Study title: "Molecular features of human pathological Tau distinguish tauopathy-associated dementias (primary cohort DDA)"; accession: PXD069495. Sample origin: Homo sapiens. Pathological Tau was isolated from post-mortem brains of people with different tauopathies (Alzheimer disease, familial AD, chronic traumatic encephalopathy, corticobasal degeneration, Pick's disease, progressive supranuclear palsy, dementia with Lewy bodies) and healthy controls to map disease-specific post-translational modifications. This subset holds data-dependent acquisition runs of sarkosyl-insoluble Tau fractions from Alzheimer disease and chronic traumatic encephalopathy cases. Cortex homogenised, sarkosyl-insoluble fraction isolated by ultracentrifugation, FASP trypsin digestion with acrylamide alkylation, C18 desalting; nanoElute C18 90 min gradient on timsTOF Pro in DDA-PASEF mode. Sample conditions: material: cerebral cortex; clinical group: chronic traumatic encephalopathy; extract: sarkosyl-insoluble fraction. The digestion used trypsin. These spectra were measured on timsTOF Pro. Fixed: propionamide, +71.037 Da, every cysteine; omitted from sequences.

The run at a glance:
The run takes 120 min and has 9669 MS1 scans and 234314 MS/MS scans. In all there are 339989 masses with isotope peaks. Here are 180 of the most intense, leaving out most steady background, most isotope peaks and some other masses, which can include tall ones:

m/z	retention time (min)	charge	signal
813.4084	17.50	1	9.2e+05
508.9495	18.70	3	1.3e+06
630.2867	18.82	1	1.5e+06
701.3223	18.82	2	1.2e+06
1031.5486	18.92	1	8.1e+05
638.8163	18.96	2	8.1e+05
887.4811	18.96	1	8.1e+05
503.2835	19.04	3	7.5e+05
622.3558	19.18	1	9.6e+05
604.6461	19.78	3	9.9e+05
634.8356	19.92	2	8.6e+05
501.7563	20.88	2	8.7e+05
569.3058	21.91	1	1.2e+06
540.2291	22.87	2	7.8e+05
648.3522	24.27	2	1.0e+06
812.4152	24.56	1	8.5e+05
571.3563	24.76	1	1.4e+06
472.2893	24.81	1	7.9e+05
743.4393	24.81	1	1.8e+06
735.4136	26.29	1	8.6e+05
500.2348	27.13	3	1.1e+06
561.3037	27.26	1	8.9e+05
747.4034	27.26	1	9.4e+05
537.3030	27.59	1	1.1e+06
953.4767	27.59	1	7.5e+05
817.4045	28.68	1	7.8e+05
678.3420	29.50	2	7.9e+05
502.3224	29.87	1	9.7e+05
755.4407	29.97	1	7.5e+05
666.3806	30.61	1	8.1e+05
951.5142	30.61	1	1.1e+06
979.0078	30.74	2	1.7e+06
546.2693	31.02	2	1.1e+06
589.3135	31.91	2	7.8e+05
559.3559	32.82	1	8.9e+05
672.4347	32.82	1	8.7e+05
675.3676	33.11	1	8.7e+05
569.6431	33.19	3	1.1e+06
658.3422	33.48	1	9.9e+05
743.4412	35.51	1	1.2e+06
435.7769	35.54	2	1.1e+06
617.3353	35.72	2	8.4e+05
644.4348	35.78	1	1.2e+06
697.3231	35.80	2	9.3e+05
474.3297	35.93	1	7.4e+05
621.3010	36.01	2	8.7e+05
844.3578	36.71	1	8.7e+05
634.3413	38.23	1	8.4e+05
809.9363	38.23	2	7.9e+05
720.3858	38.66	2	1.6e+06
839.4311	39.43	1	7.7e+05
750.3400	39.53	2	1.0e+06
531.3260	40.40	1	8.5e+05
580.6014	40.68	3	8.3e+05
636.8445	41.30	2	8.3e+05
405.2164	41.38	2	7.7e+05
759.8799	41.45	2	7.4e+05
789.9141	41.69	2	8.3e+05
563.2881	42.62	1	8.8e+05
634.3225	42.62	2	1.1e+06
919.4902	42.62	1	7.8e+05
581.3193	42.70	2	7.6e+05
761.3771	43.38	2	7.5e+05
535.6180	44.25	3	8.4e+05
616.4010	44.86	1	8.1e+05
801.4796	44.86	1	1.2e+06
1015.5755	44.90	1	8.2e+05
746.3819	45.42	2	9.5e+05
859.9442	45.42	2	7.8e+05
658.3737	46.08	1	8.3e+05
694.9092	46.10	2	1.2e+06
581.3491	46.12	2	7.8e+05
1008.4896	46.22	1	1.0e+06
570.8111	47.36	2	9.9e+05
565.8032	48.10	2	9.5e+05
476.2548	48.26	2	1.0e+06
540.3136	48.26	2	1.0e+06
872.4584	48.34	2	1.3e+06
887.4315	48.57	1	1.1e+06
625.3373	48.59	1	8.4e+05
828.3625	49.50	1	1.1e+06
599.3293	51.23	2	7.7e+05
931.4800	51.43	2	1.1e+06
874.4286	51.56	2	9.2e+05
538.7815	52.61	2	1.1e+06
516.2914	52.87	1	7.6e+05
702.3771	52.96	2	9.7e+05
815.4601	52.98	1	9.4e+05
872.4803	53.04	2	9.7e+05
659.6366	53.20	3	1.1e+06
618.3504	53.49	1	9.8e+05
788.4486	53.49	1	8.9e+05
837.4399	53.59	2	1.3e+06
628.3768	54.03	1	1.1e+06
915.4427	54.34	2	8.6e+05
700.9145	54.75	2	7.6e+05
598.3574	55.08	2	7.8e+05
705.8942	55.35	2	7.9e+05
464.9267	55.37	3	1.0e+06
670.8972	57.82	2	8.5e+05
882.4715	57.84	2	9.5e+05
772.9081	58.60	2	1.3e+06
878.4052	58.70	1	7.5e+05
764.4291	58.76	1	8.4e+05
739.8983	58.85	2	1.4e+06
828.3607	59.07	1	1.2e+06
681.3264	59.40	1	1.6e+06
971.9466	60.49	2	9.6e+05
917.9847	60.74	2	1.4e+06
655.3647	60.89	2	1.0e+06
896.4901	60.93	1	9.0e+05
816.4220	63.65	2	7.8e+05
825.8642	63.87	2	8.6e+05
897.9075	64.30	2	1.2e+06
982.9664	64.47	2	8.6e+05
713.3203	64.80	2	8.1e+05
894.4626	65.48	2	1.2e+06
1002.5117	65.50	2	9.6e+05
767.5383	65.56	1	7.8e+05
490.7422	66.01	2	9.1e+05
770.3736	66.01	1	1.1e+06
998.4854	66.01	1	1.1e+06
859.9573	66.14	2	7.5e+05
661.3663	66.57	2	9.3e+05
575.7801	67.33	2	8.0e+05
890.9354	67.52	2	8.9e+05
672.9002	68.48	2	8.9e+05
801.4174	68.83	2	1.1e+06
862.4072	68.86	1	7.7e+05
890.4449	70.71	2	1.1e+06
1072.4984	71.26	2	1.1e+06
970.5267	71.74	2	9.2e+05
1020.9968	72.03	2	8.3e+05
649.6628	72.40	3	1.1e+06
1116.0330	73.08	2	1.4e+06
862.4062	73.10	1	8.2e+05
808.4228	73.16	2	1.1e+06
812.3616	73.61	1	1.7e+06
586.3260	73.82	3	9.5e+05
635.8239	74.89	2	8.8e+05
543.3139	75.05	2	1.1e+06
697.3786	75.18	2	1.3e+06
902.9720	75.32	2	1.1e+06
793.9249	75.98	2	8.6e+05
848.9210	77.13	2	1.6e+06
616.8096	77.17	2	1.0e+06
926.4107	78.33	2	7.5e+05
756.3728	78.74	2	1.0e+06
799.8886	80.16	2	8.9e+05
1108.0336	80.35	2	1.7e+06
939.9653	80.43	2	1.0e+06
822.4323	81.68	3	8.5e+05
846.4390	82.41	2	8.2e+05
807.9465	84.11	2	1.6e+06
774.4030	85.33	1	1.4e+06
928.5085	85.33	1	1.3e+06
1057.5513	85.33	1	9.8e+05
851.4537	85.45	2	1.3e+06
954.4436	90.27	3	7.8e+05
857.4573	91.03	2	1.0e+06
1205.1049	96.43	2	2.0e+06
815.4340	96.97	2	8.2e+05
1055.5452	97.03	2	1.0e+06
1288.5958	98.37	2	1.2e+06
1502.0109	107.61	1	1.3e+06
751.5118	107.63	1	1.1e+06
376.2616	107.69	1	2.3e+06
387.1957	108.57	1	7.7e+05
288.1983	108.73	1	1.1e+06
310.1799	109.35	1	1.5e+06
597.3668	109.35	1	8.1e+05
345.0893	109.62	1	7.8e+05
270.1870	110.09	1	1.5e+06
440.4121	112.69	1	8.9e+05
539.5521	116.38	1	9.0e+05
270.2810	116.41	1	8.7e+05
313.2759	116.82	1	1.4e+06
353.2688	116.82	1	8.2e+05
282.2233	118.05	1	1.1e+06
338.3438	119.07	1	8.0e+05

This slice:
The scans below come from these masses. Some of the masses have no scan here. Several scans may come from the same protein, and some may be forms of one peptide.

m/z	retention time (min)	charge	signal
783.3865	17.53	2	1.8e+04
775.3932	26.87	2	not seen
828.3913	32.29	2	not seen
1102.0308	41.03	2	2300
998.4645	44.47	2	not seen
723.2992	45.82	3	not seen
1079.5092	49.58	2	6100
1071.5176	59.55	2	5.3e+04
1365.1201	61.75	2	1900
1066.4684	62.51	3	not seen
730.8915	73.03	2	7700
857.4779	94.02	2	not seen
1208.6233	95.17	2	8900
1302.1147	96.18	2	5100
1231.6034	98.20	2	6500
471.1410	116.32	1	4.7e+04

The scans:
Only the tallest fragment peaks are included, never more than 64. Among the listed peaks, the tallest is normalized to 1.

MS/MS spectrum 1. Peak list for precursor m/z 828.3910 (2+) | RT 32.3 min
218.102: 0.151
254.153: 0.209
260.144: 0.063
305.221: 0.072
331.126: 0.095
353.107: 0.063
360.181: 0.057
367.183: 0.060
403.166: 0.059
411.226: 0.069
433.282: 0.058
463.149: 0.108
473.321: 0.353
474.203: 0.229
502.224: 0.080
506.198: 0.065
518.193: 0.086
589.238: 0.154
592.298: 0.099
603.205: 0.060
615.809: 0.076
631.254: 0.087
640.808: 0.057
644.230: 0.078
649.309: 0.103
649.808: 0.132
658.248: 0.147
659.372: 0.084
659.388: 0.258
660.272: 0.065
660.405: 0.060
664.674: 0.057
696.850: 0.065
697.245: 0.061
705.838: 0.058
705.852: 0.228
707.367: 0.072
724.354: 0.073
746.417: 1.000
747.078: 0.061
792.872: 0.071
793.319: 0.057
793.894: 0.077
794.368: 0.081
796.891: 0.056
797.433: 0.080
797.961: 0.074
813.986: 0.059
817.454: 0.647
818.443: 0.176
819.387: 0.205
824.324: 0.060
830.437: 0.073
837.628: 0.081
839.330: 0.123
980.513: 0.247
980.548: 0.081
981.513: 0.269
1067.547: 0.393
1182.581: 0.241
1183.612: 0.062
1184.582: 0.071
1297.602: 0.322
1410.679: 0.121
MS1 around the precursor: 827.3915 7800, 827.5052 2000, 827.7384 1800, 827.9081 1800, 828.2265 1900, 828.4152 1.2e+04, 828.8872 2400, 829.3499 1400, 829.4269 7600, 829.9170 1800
Peptide call: ACLDDSYASGEGLKR - very strong
Peak assignments: 331.13 SGEG internal, 403.17 CLD internal, 473.32 y4, 474.20 b4, 518.19 CLDD internal, 589.24 b5, 649.31 y12^2, 649.81 y12^2 isotope, 658.25 b6-H2O, 659.39 y6, 696.85 y13-H2O^2, 705.85 y13^2, 746.42 y7, 792.87 y14^2, 817.45 y8, 819.39 prec-H2O^2, 839.33 b7, 980.51 y9, 981.51 y9 isotope, 1067.55 y10, 1182.58 y11, 1297.60 y12, 1410.68 y13

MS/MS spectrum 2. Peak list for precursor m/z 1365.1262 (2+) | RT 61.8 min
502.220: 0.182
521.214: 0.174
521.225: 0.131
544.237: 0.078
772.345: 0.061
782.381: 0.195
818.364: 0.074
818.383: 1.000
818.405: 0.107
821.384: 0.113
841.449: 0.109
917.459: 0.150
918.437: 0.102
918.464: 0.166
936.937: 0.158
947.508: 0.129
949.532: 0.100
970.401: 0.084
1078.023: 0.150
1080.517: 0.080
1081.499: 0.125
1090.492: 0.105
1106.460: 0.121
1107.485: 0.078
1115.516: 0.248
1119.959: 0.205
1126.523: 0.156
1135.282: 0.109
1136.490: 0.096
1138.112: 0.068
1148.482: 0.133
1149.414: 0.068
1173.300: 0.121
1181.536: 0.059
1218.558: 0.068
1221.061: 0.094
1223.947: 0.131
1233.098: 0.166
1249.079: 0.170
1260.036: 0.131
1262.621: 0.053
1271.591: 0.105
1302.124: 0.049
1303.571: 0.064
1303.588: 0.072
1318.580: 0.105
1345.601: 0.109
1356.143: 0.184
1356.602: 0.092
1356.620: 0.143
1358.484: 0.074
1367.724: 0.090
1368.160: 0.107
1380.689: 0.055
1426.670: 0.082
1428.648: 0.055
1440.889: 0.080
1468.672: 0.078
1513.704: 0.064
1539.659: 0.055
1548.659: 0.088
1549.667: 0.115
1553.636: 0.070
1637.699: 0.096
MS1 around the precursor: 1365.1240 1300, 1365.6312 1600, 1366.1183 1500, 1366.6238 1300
Peptide call: FSVSGTGTTYSQSSASTYVPTVCN(deam)GR - strong
Peak assignments: 521.21 y4, 818.38 y7, 821.38 y15^2, 917.46 y8, 918.46 y8 isotope, 1080.52 y9, 1126.52 y21^2, 1303.59 b13, 1356.14 prec-H2O^2, 1356.60 prec-NH3^2, 1426.67 y13, 1513.70 y14

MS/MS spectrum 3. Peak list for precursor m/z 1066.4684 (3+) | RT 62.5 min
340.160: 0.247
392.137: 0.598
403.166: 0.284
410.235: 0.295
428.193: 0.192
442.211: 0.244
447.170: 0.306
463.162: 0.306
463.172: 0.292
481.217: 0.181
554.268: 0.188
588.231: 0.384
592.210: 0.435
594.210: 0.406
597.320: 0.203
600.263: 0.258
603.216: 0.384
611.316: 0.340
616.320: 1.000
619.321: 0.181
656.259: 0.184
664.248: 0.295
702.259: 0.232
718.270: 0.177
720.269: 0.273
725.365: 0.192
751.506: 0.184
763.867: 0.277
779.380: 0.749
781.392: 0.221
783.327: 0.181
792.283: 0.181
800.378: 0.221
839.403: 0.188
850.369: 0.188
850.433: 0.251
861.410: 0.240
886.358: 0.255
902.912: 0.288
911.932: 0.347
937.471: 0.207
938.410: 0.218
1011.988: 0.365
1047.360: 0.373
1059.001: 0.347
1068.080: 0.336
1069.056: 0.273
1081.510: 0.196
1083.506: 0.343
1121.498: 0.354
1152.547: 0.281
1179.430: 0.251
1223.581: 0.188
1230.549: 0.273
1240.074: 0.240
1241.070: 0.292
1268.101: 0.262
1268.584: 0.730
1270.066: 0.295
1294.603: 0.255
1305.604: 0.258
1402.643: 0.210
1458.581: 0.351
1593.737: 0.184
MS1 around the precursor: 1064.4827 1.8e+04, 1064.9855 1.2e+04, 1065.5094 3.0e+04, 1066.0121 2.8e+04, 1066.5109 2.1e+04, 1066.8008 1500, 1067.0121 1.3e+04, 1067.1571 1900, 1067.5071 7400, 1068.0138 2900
Peptide call: (ac)-MM(ox)AAEAGSEEGGPVTAGAGGGGAAAGSSAYPAVCR - weak; (ac)-M(ox)MAAEAGSEEGGPVTAGAGGGGAAAGSSAYPAVCR - weak
These differ only in where the modification sits.
Peak assignments (best match): 392.14 b3, 442.21 PAVC internal, 463.17 b4, 592.21 b5, 616.32 y5, 702.26 b7-H2O, 720.27 b7, 779.38 y6, 850.43 y7, 861.41 y20^2, 902.91 y21-H2O^2, 911.93 y21^2, 937.47 y8, 1047.36 b10-H2O, 1081.51 y10, 1152.55 y11, 1179.43 b12, 1223.58 y12, 1230.55 y28-H2O^2, 1268.10 y29^2, 1294.60 y13, 1458.58 b15-H2O, 1593.74 y18

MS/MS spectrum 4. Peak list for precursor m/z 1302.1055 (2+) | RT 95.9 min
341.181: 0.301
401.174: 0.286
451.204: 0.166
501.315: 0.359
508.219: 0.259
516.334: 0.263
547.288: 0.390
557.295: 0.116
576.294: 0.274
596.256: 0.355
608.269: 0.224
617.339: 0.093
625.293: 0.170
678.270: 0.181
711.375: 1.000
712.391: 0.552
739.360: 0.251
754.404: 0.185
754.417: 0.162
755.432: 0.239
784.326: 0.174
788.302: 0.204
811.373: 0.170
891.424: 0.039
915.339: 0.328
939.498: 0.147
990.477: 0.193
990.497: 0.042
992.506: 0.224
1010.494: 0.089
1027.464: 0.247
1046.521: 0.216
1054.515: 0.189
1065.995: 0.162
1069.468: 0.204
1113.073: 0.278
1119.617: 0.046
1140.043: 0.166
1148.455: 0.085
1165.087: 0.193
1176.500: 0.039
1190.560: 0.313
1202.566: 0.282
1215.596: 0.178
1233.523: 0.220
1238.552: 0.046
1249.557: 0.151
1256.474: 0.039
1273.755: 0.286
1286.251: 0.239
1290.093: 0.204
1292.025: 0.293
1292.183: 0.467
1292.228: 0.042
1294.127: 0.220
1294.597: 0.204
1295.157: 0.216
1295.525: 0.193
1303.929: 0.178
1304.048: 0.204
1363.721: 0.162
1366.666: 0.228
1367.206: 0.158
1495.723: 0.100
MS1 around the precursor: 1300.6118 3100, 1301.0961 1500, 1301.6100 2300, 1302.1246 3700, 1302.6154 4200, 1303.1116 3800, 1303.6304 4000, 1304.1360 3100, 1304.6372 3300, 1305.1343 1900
Peptide call: EGQNPVWSEEFVFDDLPPDINR - strong
Peak assignments: 508.22 b5-H2O, 608.27 b6-NH3, 625.29 b6, 711.38 y6, 811.37 b7, 939.50 y8, 1027.46 b9, 1054.52 y9

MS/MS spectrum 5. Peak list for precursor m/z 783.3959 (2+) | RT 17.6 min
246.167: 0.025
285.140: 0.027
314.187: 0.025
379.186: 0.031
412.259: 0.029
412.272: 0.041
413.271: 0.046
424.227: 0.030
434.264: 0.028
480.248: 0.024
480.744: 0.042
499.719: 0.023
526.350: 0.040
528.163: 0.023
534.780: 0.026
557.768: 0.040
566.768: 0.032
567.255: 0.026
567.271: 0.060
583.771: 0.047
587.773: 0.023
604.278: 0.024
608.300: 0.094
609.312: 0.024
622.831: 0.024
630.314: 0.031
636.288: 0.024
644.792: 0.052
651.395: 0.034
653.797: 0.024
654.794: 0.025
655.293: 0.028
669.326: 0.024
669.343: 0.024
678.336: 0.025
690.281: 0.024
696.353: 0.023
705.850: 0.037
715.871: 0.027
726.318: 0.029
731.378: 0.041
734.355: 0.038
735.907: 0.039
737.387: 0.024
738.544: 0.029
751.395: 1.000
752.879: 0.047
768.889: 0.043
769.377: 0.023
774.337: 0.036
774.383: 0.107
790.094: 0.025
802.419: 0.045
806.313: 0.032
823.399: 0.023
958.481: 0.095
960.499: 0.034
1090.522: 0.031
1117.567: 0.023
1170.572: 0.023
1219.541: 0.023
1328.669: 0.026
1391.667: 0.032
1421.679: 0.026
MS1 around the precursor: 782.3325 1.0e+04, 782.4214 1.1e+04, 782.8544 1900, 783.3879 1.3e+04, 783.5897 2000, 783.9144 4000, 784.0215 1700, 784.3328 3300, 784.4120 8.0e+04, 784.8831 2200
Peptide call: GVVRPSM(ox)SQCSSLK - strong
Peak assignments: 412.27 b4, 434.26 y4, 557.77 b10-H2O^2, 566.77 b10^2, 608.30 y5, 644.79 b12-H2O^2, 653.80 b12^2, 696.35 y12-H2O^2, 751.40 prec-CH4SO^2, 774.38 prec-H2O^2, 823.40 y7, 958.48 b9, 1090.52 y10-CH4SO, 1219.54 b11, 1391.67 y12-H2O

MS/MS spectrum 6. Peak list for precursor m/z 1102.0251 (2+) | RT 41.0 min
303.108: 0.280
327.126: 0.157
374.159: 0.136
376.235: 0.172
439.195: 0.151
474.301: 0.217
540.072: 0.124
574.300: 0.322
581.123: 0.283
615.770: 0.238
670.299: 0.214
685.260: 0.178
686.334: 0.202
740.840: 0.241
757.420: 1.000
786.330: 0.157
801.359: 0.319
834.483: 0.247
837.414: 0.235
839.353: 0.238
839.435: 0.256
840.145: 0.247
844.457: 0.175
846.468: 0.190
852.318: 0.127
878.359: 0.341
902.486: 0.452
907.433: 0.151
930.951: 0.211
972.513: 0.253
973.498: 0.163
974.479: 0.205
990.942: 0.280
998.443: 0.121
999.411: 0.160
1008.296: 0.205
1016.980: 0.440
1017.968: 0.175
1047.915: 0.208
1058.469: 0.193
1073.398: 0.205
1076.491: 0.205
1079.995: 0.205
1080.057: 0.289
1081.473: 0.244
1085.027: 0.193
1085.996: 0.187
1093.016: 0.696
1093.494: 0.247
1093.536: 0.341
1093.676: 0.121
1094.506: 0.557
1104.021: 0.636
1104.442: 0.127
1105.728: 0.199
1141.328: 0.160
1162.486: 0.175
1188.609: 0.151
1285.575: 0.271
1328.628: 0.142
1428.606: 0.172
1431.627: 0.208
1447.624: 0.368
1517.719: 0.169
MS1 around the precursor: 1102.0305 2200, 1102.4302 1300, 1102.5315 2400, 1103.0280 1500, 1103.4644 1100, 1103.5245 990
Peptide call: VACQVNDNTNTAGSPGEVLSR - strong
Peak assignments: 474.30 y4, 686.33 b6, 757.42 y7, 801.36 b7, 844.46 y8, 972.51 y10, 998.44 b9-H2O, 999.41 b9-NH3, 1016.98 y19^2, 1093.02 prec-H2O^2, 1093.49 prec-NH3^2, 1428.61 b14-H2O, 1517.72 y15

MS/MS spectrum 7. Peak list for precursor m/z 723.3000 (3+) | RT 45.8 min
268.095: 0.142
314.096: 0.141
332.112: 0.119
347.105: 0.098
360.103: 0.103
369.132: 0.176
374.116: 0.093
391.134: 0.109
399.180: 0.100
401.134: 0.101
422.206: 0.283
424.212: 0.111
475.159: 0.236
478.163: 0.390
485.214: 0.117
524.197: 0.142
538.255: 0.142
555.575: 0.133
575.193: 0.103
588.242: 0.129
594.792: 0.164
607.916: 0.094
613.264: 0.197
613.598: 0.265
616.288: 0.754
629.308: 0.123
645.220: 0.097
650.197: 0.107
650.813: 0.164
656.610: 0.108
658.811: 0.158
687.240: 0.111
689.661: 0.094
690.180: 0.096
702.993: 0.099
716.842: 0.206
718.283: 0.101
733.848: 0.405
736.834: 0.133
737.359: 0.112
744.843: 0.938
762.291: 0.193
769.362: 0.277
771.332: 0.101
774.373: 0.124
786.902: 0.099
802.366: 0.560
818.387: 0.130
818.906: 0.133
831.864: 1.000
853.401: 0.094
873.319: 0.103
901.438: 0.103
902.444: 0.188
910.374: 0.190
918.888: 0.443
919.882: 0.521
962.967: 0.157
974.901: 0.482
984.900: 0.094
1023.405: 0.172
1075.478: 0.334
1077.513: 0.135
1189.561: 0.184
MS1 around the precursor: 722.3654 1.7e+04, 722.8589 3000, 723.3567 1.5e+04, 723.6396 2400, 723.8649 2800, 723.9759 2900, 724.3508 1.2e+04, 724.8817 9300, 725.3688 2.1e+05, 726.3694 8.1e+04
Peptide call: DSECCGDQLCVWGHCTK - very strong
Peak assignments: 314.10 b3-H2O, 332.11 b3, 347.11 CGD internal, 369.13 GHC internal, 422.21 y3, 475.16 CGDQ internal, 538.26 y8^2, 594.79 y9^2, 616.29 y5, 658.81 y10^2, 744.84 y12^2, 802.37 y6, 831.86 y13^2, 901.44 y7, 910.37 y14-NH3^2, 918.89 y14^2, 974.90 y15-NH3^2, 1075.48 y8

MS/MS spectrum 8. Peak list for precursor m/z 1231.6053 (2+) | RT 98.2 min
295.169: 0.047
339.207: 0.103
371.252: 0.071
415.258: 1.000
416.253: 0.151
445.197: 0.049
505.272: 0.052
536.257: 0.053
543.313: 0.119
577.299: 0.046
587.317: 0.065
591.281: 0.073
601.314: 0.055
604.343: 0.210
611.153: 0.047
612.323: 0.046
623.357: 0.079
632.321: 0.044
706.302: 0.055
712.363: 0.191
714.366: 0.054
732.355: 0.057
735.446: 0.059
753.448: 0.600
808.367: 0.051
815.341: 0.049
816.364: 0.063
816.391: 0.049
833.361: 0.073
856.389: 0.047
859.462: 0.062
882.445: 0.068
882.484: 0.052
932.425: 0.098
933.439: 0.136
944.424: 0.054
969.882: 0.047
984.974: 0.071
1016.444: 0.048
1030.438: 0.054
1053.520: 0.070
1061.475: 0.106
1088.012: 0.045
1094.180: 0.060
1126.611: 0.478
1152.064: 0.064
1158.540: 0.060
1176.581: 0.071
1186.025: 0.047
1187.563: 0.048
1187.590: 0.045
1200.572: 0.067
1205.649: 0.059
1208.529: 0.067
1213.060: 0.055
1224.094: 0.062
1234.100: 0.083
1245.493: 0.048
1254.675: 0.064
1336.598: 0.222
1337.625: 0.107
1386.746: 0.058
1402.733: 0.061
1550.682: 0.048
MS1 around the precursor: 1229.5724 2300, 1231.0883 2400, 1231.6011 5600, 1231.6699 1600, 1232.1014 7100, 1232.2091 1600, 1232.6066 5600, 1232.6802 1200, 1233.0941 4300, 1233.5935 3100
Peptide call: SSAGSLESNVEFQPFEPLQPSVL - strong
Peak assignments: 415.26 y4, 543.31 y5, 712.36 PFEPLQ internal, 735.45 y7-H2O, 753.45 y7, 815.34 b9-H2O, 833.36 b9, 882.48 y8, 932.43 b10, 1061.48 b11, 1126.61 y10, 1208.53 b12, 1254.68 y11, 1336.60 b13

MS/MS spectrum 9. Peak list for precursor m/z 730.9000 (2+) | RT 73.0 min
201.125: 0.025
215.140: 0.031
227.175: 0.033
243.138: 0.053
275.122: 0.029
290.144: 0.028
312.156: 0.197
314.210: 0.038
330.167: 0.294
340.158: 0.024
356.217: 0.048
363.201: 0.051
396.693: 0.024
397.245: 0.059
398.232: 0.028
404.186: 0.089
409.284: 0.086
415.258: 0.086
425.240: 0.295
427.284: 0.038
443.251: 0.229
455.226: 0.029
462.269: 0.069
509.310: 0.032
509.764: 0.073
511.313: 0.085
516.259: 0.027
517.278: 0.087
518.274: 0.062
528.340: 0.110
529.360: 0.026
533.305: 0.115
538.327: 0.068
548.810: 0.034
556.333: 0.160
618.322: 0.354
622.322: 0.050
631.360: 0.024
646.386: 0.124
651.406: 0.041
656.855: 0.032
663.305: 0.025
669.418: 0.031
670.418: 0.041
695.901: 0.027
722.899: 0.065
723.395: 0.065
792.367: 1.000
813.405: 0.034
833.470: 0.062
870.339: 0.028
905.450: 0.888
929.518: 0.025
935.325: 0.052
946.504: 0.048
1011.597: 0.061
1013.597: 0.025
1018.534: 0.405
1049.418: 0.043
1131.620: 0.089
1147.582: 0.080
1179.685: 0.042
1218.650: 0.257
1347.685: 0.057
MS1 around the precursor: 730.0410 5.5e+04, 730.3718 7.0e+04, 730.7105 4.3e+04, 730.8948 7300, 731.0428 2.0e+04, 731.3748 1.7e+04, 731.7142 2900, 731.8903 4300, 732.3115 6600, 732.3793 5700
Peptide call: LESLLLCTLNDR - very strong
Peak assignments: 201.13 SL internal, 215.14 a2, 227.18 LL internal, 243.14 b2, 290.14 y2, 312.16 b3-H2O, 314.21 SLL internal, 330.17 b3, 396.69 y6^2, 404.19 y3, 415.26 a4, 425.24 b4-H2O, 443.25 b4, 509.76 y8^2, 517.28 y4, 528.34 a5, 538.33 b5-H2O, 556.33 b5, 618.32 y5, 651.41 b6-H2O, 669.42 b6, 792.37 y6, 905.45 y7, 1018.53 y8, 1131.62 y9, 1218.65 y10, 1347.69 y11

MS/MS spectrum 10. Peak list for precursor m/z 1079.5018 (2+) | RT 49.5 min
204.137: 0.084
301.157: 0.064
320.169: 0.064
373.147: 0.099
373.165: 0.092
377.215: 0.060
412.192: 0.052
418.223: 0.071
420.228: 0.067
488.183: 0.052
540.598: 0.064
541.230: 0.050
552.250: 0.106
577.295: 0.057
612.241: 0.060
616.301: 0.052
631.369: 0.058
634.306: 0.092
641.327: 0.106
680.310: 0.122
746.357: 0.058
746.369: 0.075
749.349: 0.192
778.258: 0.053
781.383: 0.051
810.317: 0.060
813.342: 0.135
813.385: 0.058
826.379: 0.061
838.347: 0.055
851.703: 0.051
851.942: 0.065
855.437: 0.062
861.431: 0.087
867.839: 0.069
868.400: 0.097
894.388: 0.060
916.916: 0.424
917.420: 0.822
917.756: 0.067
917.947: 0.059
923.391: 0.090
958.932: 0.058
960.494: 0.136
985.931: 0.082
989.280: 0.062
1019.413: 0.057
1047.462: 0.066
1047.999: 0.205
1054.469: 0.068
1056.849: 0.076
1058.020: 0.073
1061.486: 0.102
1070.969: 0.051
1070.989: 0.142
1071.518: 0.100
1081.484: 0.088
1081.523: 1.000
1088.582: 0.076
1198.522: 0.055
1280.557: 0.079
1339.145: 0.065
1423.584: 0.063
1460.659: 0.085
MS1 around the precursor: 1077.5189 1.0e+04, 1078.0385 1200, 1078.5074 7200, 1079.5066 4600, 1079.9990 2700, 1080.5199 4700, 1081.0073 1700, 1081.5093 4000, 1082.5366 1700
Peptide call: EPVPM(ox)QDQEQVLNDTVDGK - very strong
Peak assignments: 204.14 y2, 418.22 y4, 488.18 PM(ox)QD internal, 552.25 b5-H2O, 616.30 y6-H2O, 634.31 y6, 680.31 b6-H2O, 749.35 b7-CH4SO, 813.34 b7, 861.43 y8, 868.40 y15^2, 916.92 y16^2, 917.42 y16^2 isotope, 923.39 b8-H2O, 960.49 y9, 1070.99 prec-NH3^2, 1071.52 y10-NH3, 1198.52 b10, 1280.56 b11-NH3, 1460.66 y13

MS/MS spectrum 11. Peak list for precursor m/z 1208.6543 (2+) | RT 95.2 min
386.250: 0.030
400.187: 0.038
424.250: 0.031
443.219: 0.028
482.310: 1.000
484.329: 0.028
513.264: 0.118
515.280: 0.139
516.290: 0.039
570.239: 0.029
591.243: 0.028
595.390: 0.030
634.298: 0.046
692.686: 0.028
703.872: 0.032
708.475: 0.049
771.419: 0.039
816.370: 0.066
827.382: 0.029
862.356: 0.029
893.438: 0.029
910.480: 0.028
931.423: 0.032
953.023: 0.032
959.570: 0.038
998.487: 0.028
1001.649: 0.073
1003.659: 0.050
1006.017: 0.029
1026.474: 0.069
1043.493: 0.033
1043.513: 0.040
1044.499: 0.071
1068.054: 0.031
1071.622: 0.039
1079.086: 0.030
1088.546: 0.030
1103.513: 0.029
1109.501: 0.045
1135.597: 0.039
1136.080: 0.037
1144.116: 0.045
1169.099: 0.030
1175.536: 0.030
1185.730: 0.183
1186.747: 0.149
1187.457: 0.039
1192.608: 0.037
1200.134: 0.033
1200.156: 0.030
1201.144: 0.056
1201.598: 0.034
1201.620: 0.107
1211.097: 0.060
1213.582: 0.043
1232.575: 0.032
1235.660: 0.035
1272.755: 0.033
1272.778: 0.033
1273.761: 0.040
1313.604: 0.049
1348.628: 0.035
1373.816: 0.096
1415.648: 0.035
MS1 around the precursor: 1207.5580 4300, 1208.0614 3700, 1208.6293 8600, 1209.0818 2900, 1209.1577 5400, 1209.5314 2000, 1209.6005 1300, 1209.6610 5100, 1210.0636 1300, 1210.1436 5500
Peptide call: DNLGISTDNLTSPSPPVLIPPLR - strong
Peak assignments: 400.19 b4, 482.31 y4, 513.26 b5, 595.39 y5, 708.48 y6, 816.37 b8, 1001.65 y9, 1026.47 b10-NH3, 1043.49 b10, 1185.73 y11, 1200.13 prec-NH3^2, 1213.58 b12-H2O, 1272.78 y12, 1373.82 y13, 1415.65 b14

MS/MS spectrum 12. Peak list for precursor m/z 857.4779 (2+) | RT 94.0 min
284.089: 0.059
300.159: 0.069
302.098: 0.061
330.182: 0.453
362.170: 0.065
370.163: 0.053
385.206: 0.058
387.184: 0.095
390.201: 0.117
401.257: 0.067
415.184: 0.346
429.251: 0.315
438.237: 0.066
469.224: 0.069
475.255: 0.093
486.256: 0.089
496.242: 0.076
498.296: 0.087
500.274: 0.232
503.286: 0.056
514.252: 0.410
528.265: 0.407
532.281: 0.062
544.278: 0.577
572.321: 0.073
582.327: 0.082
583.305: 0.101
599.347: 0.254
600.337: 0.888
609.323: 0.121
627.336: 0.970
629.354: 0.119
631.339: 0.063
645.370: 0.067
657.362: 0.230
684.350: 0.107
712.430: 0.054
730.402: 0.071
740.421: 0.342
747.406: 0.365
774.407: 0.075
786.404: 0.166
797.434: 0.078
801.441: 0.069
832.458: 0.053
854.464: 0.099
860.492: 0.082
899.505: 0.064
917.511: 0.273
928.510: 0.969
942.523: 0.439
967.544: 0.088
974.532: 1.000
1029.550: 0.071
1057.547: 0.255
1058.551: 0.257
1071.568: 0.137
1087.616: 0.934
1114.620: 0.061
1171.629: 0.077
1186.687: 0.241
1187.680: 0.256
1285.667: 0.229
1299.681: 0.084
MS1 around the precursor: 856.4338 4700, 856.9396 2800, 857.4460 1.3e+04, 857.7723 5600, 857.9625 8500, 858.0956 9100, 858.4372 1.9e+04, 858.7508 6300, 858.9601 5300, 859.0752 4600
Peptide call: IEGDLVLGGLFPINEK - very strong
Peak assignments: 284.09 EGD-H2O internal, 300.16 b3, 302.10 EGD internal, 385.21 GDLV internal, 390.20 y3, 415.18 b4, 486.26 y4-NH3, 500.27 a5, 503.29 y4, 528.27 b5, 582.33 y5-H2O, 583.31 y5-NH3, 600.34 y5, 609.32 b6-H2O, 627.34 b6, 712.43 a7, 740.42 b7, 747.41 y6, 797.43 b8, 854.46 b9, 860.49 y7, 899.51 y8-H2O, 917.51 y8, 967.54 b10, 974.53 y9, 1087.62 y10, 1114.62 b11, 1186.69 y11
Another precursor seems to contribute: AVFVDLEPTVIDEIR, charge 2, m/z 858.47; its peaks: 532.28 b5, 774.41 b7, 942.52 y8, 1071.57 b10, 1299.68 b12

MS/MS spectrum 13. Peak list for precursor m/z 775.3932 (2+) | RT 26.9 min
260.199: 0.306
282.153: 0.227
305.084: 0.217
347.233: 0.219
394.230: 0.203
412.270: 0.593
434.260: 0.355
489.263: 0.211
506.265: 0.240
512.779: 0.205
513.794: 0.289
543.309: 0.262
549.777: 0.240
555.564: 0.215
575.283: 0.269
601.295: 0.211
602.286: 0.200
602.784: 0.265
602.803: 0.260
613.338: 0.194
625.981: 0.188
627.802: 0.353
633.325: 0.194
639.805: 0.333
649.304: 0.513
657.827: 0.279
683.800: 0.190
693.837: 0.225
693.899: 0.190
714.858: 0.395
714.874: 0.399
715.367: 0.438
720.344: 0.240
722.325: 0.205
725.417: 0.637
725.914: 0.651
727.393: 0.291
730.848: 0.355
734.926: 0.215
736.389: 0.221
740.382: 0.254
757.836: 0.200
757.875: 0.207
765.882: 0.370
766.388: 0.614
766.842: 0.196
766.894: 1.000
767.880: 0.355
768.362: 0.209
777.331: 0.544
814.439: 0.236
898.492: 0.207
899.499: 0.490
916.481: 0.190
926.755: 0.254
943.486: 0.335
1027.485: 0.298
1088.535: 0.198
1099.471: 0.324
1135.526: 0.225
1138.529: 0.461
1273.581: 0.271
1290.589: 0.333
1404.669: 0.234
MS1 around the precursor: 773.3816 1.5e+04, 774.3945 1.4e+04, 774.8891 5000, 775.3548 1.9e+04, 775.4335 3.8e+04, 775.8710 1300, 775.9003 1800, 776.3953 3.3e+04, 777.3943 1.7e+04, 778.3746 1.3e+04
Peptide call: GVVRPSMSQCSSLK - strong
Peak assignments: 260.20 y2, 347.23 y3, 412.27 b4, 434.26 y4, 602.29 b11^2, 602.78 b11^2 isotope, 693.84 b13-NH3^2, 727.39 b7, 766.39 prec-H2O^2, 766.89 prec-NH3^2, 814.44 b8, 1138.53 y10, 1273.58 b12-NH3, 1290.59 b12

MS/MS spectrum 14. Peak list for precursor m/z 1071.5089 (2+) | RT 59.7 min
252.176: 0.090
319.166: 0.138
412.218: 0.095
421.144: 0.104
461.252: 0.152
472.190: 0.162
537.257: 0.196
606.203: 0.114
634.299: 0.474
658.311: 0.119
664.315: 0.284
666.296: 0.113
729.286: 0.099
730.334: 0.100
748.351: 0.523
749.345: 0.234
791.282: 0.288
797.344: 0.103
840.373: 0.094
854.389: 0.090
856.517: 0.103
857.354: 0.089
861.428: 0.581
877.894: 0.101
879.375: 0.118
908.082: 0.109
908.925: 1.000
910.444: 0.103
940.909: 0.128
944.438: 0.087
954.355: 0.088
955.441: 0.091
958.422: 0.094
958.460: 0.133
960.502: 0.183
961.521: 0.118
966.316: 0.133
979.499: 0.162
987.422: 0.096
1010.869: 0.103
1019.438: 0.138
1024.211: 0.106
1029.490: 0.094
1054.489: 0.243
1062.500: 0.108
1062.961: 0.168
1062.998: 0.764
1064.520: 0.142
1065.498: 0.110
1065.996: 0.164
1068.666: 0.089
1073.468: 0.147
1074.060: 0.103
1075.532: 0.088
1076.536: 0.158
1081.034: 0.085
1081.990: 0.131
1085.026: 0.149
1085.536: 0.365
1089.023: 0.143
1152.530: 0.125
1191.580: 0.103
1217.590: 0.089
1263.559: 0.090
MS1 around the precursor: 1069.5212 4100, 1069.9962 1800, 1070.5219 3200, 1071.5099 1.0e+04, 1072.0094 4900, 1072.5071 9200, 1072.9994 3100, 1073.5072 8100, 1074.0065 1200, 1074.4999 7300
Relative to scan 10, this peptide measures about 15.99 Da lighter. The peaks in common include that scan's y6, y8 and y9. Shifted by that mass, divided by the ion's charge: scan 10's b7 to 797.34, y16^2 to 908.93.
Peptide call: EPVPMQDQEQVLNDTVDGK - very strong
Peak assignments: 319.17 y3, 472.19 PMQD internal, 634.30 y6, 664.32 b6-H2O, 729.29 PMQDQE internal, 730.33 y7-H2O, 748.35 y7, 797.34 b7, 861.43 y8, 908.93 y16^2, 958.46 y17^2, 960.50 y9, 1062.50 prec-H2O^2, 1063.00 prec-NH3^2, 1217.59 y11, 1263.56 b11-H2O

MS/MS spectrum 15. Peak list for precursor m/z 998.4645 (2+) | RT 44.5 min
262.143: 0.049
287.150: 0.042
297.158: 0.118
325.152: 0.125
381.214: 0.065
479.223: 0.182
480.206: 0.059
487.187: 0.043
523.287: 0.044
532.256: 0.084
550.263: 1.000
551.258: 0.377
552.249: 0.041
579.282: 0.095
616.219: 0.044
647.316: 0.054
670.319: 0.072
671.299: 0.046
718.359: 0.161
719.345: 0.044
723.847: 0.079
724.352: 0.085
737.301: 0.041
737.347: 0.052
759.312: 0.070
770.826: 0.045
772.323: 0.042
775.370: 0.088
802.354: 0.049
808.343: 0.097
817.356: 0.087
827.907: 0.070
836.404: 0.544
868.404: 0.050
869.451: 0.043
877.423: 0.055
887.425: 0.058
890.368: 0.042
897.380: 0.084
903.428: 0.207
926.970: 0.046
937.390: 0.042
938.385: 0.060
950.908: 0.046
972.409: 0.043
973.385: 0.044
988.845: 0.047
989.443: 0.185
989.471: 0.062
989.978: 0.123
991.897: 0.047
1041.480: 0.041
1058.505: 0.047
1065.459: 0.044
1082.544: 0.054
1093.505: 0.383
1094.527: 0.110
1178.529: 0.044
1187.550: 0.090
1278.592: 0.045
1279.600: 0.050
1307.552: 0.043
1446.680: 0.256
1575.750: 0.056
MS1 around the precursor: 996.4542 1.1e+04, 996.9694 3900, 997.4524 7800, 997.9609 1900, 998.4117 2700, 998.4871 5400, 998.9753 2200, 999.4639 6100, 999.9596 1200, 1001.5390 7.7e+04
Peptide call: ALNSTNSELQEAGEACMR picked at isotope +1 - moderate
Peak assignments: 480.21 y3, 670.32 b7-H2O, 671.30 b7-NH3, 737.30 y6, 808.34 y7, 817.36 b8, 897.38 y16-NH3^2, 937.39 y8, 989.44 prec-NH3^2, 1041.48 b10-NH3, 1058.51 b10, 1065.46 y9, 1178.53 y10, 1187.55 b11, 1307.55 y11

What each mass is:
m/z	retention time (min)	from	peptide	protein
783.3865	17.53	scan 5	GVVRPSM(ox)SQCSSLK	IQSEC1
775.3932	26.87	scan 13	GVVRPSMSQCSSLK	IQSEC1
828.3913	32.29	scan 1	ACLDDSYASGEGLKR	IQSEC1
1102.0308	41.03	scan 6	VACQVNDNTNTAGSPGEVLSR	TRRAP
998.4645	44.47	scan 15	ALNSTNSELQEAGEACMR picked at isotope +1 (uncertain)	TRRAP, if the peptide is right
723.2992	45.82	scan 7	DSECCGDQLCVWGHCTK	DKK3
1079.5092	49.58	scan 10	EPVPM(ox)QDQEQVLNDTVDGK	RASA1
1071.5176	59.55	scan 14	EPVPMQDQEQVLNDTVDGK	RASA1
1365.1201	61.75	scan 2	FSVSGTGTTYSQSSASTYVPTVCN(deam)GR	GRM3
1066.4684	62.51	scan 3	(ac)-MM(ox)AAEAGSEEGGPVTAGAGGGGAAAGSSAYPAVCR (site uncertain)	RASA1
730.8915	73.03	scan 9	LESLLLCTLNDR	RASA1
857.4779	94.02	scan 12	IEGDLVLGGLFPINEK	GRM3
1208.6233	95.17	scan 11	DNLGISTDNLTSPSPPVLIPPLR	RALGAPA1
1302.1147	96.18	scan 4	EGQNPVWSEEFVFDDLPPDINR	RASA1
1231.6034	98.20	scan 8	SSAGSLESNVEFQPFEPLQPSVL	IQSEC1
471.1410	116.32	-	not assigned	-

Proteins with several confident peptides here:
- Scans 1, 5, 8 and 13: 3 peptides of IQ motif and SEC7 domain-containing protein 1 (IQSEC1, Q6DN90). These scans cover residues 881-894, 905-919 and 939-961 of its 963 residues.
- Scans 2 and 12: 2 peptides of Metabotropic glutamate receptor 3 (GRM3, Q14832). These scans cover residues 35-50 and 844-869 of its 879 residues.
- Scans 3, 4, 9, 10 and 14: 4 peptides of Ras GTPase-activating protein 1 (RASA1, P20936). These scans cover residues 1-35, 439-457, 632-653 and 765-776 of its 1047 residues.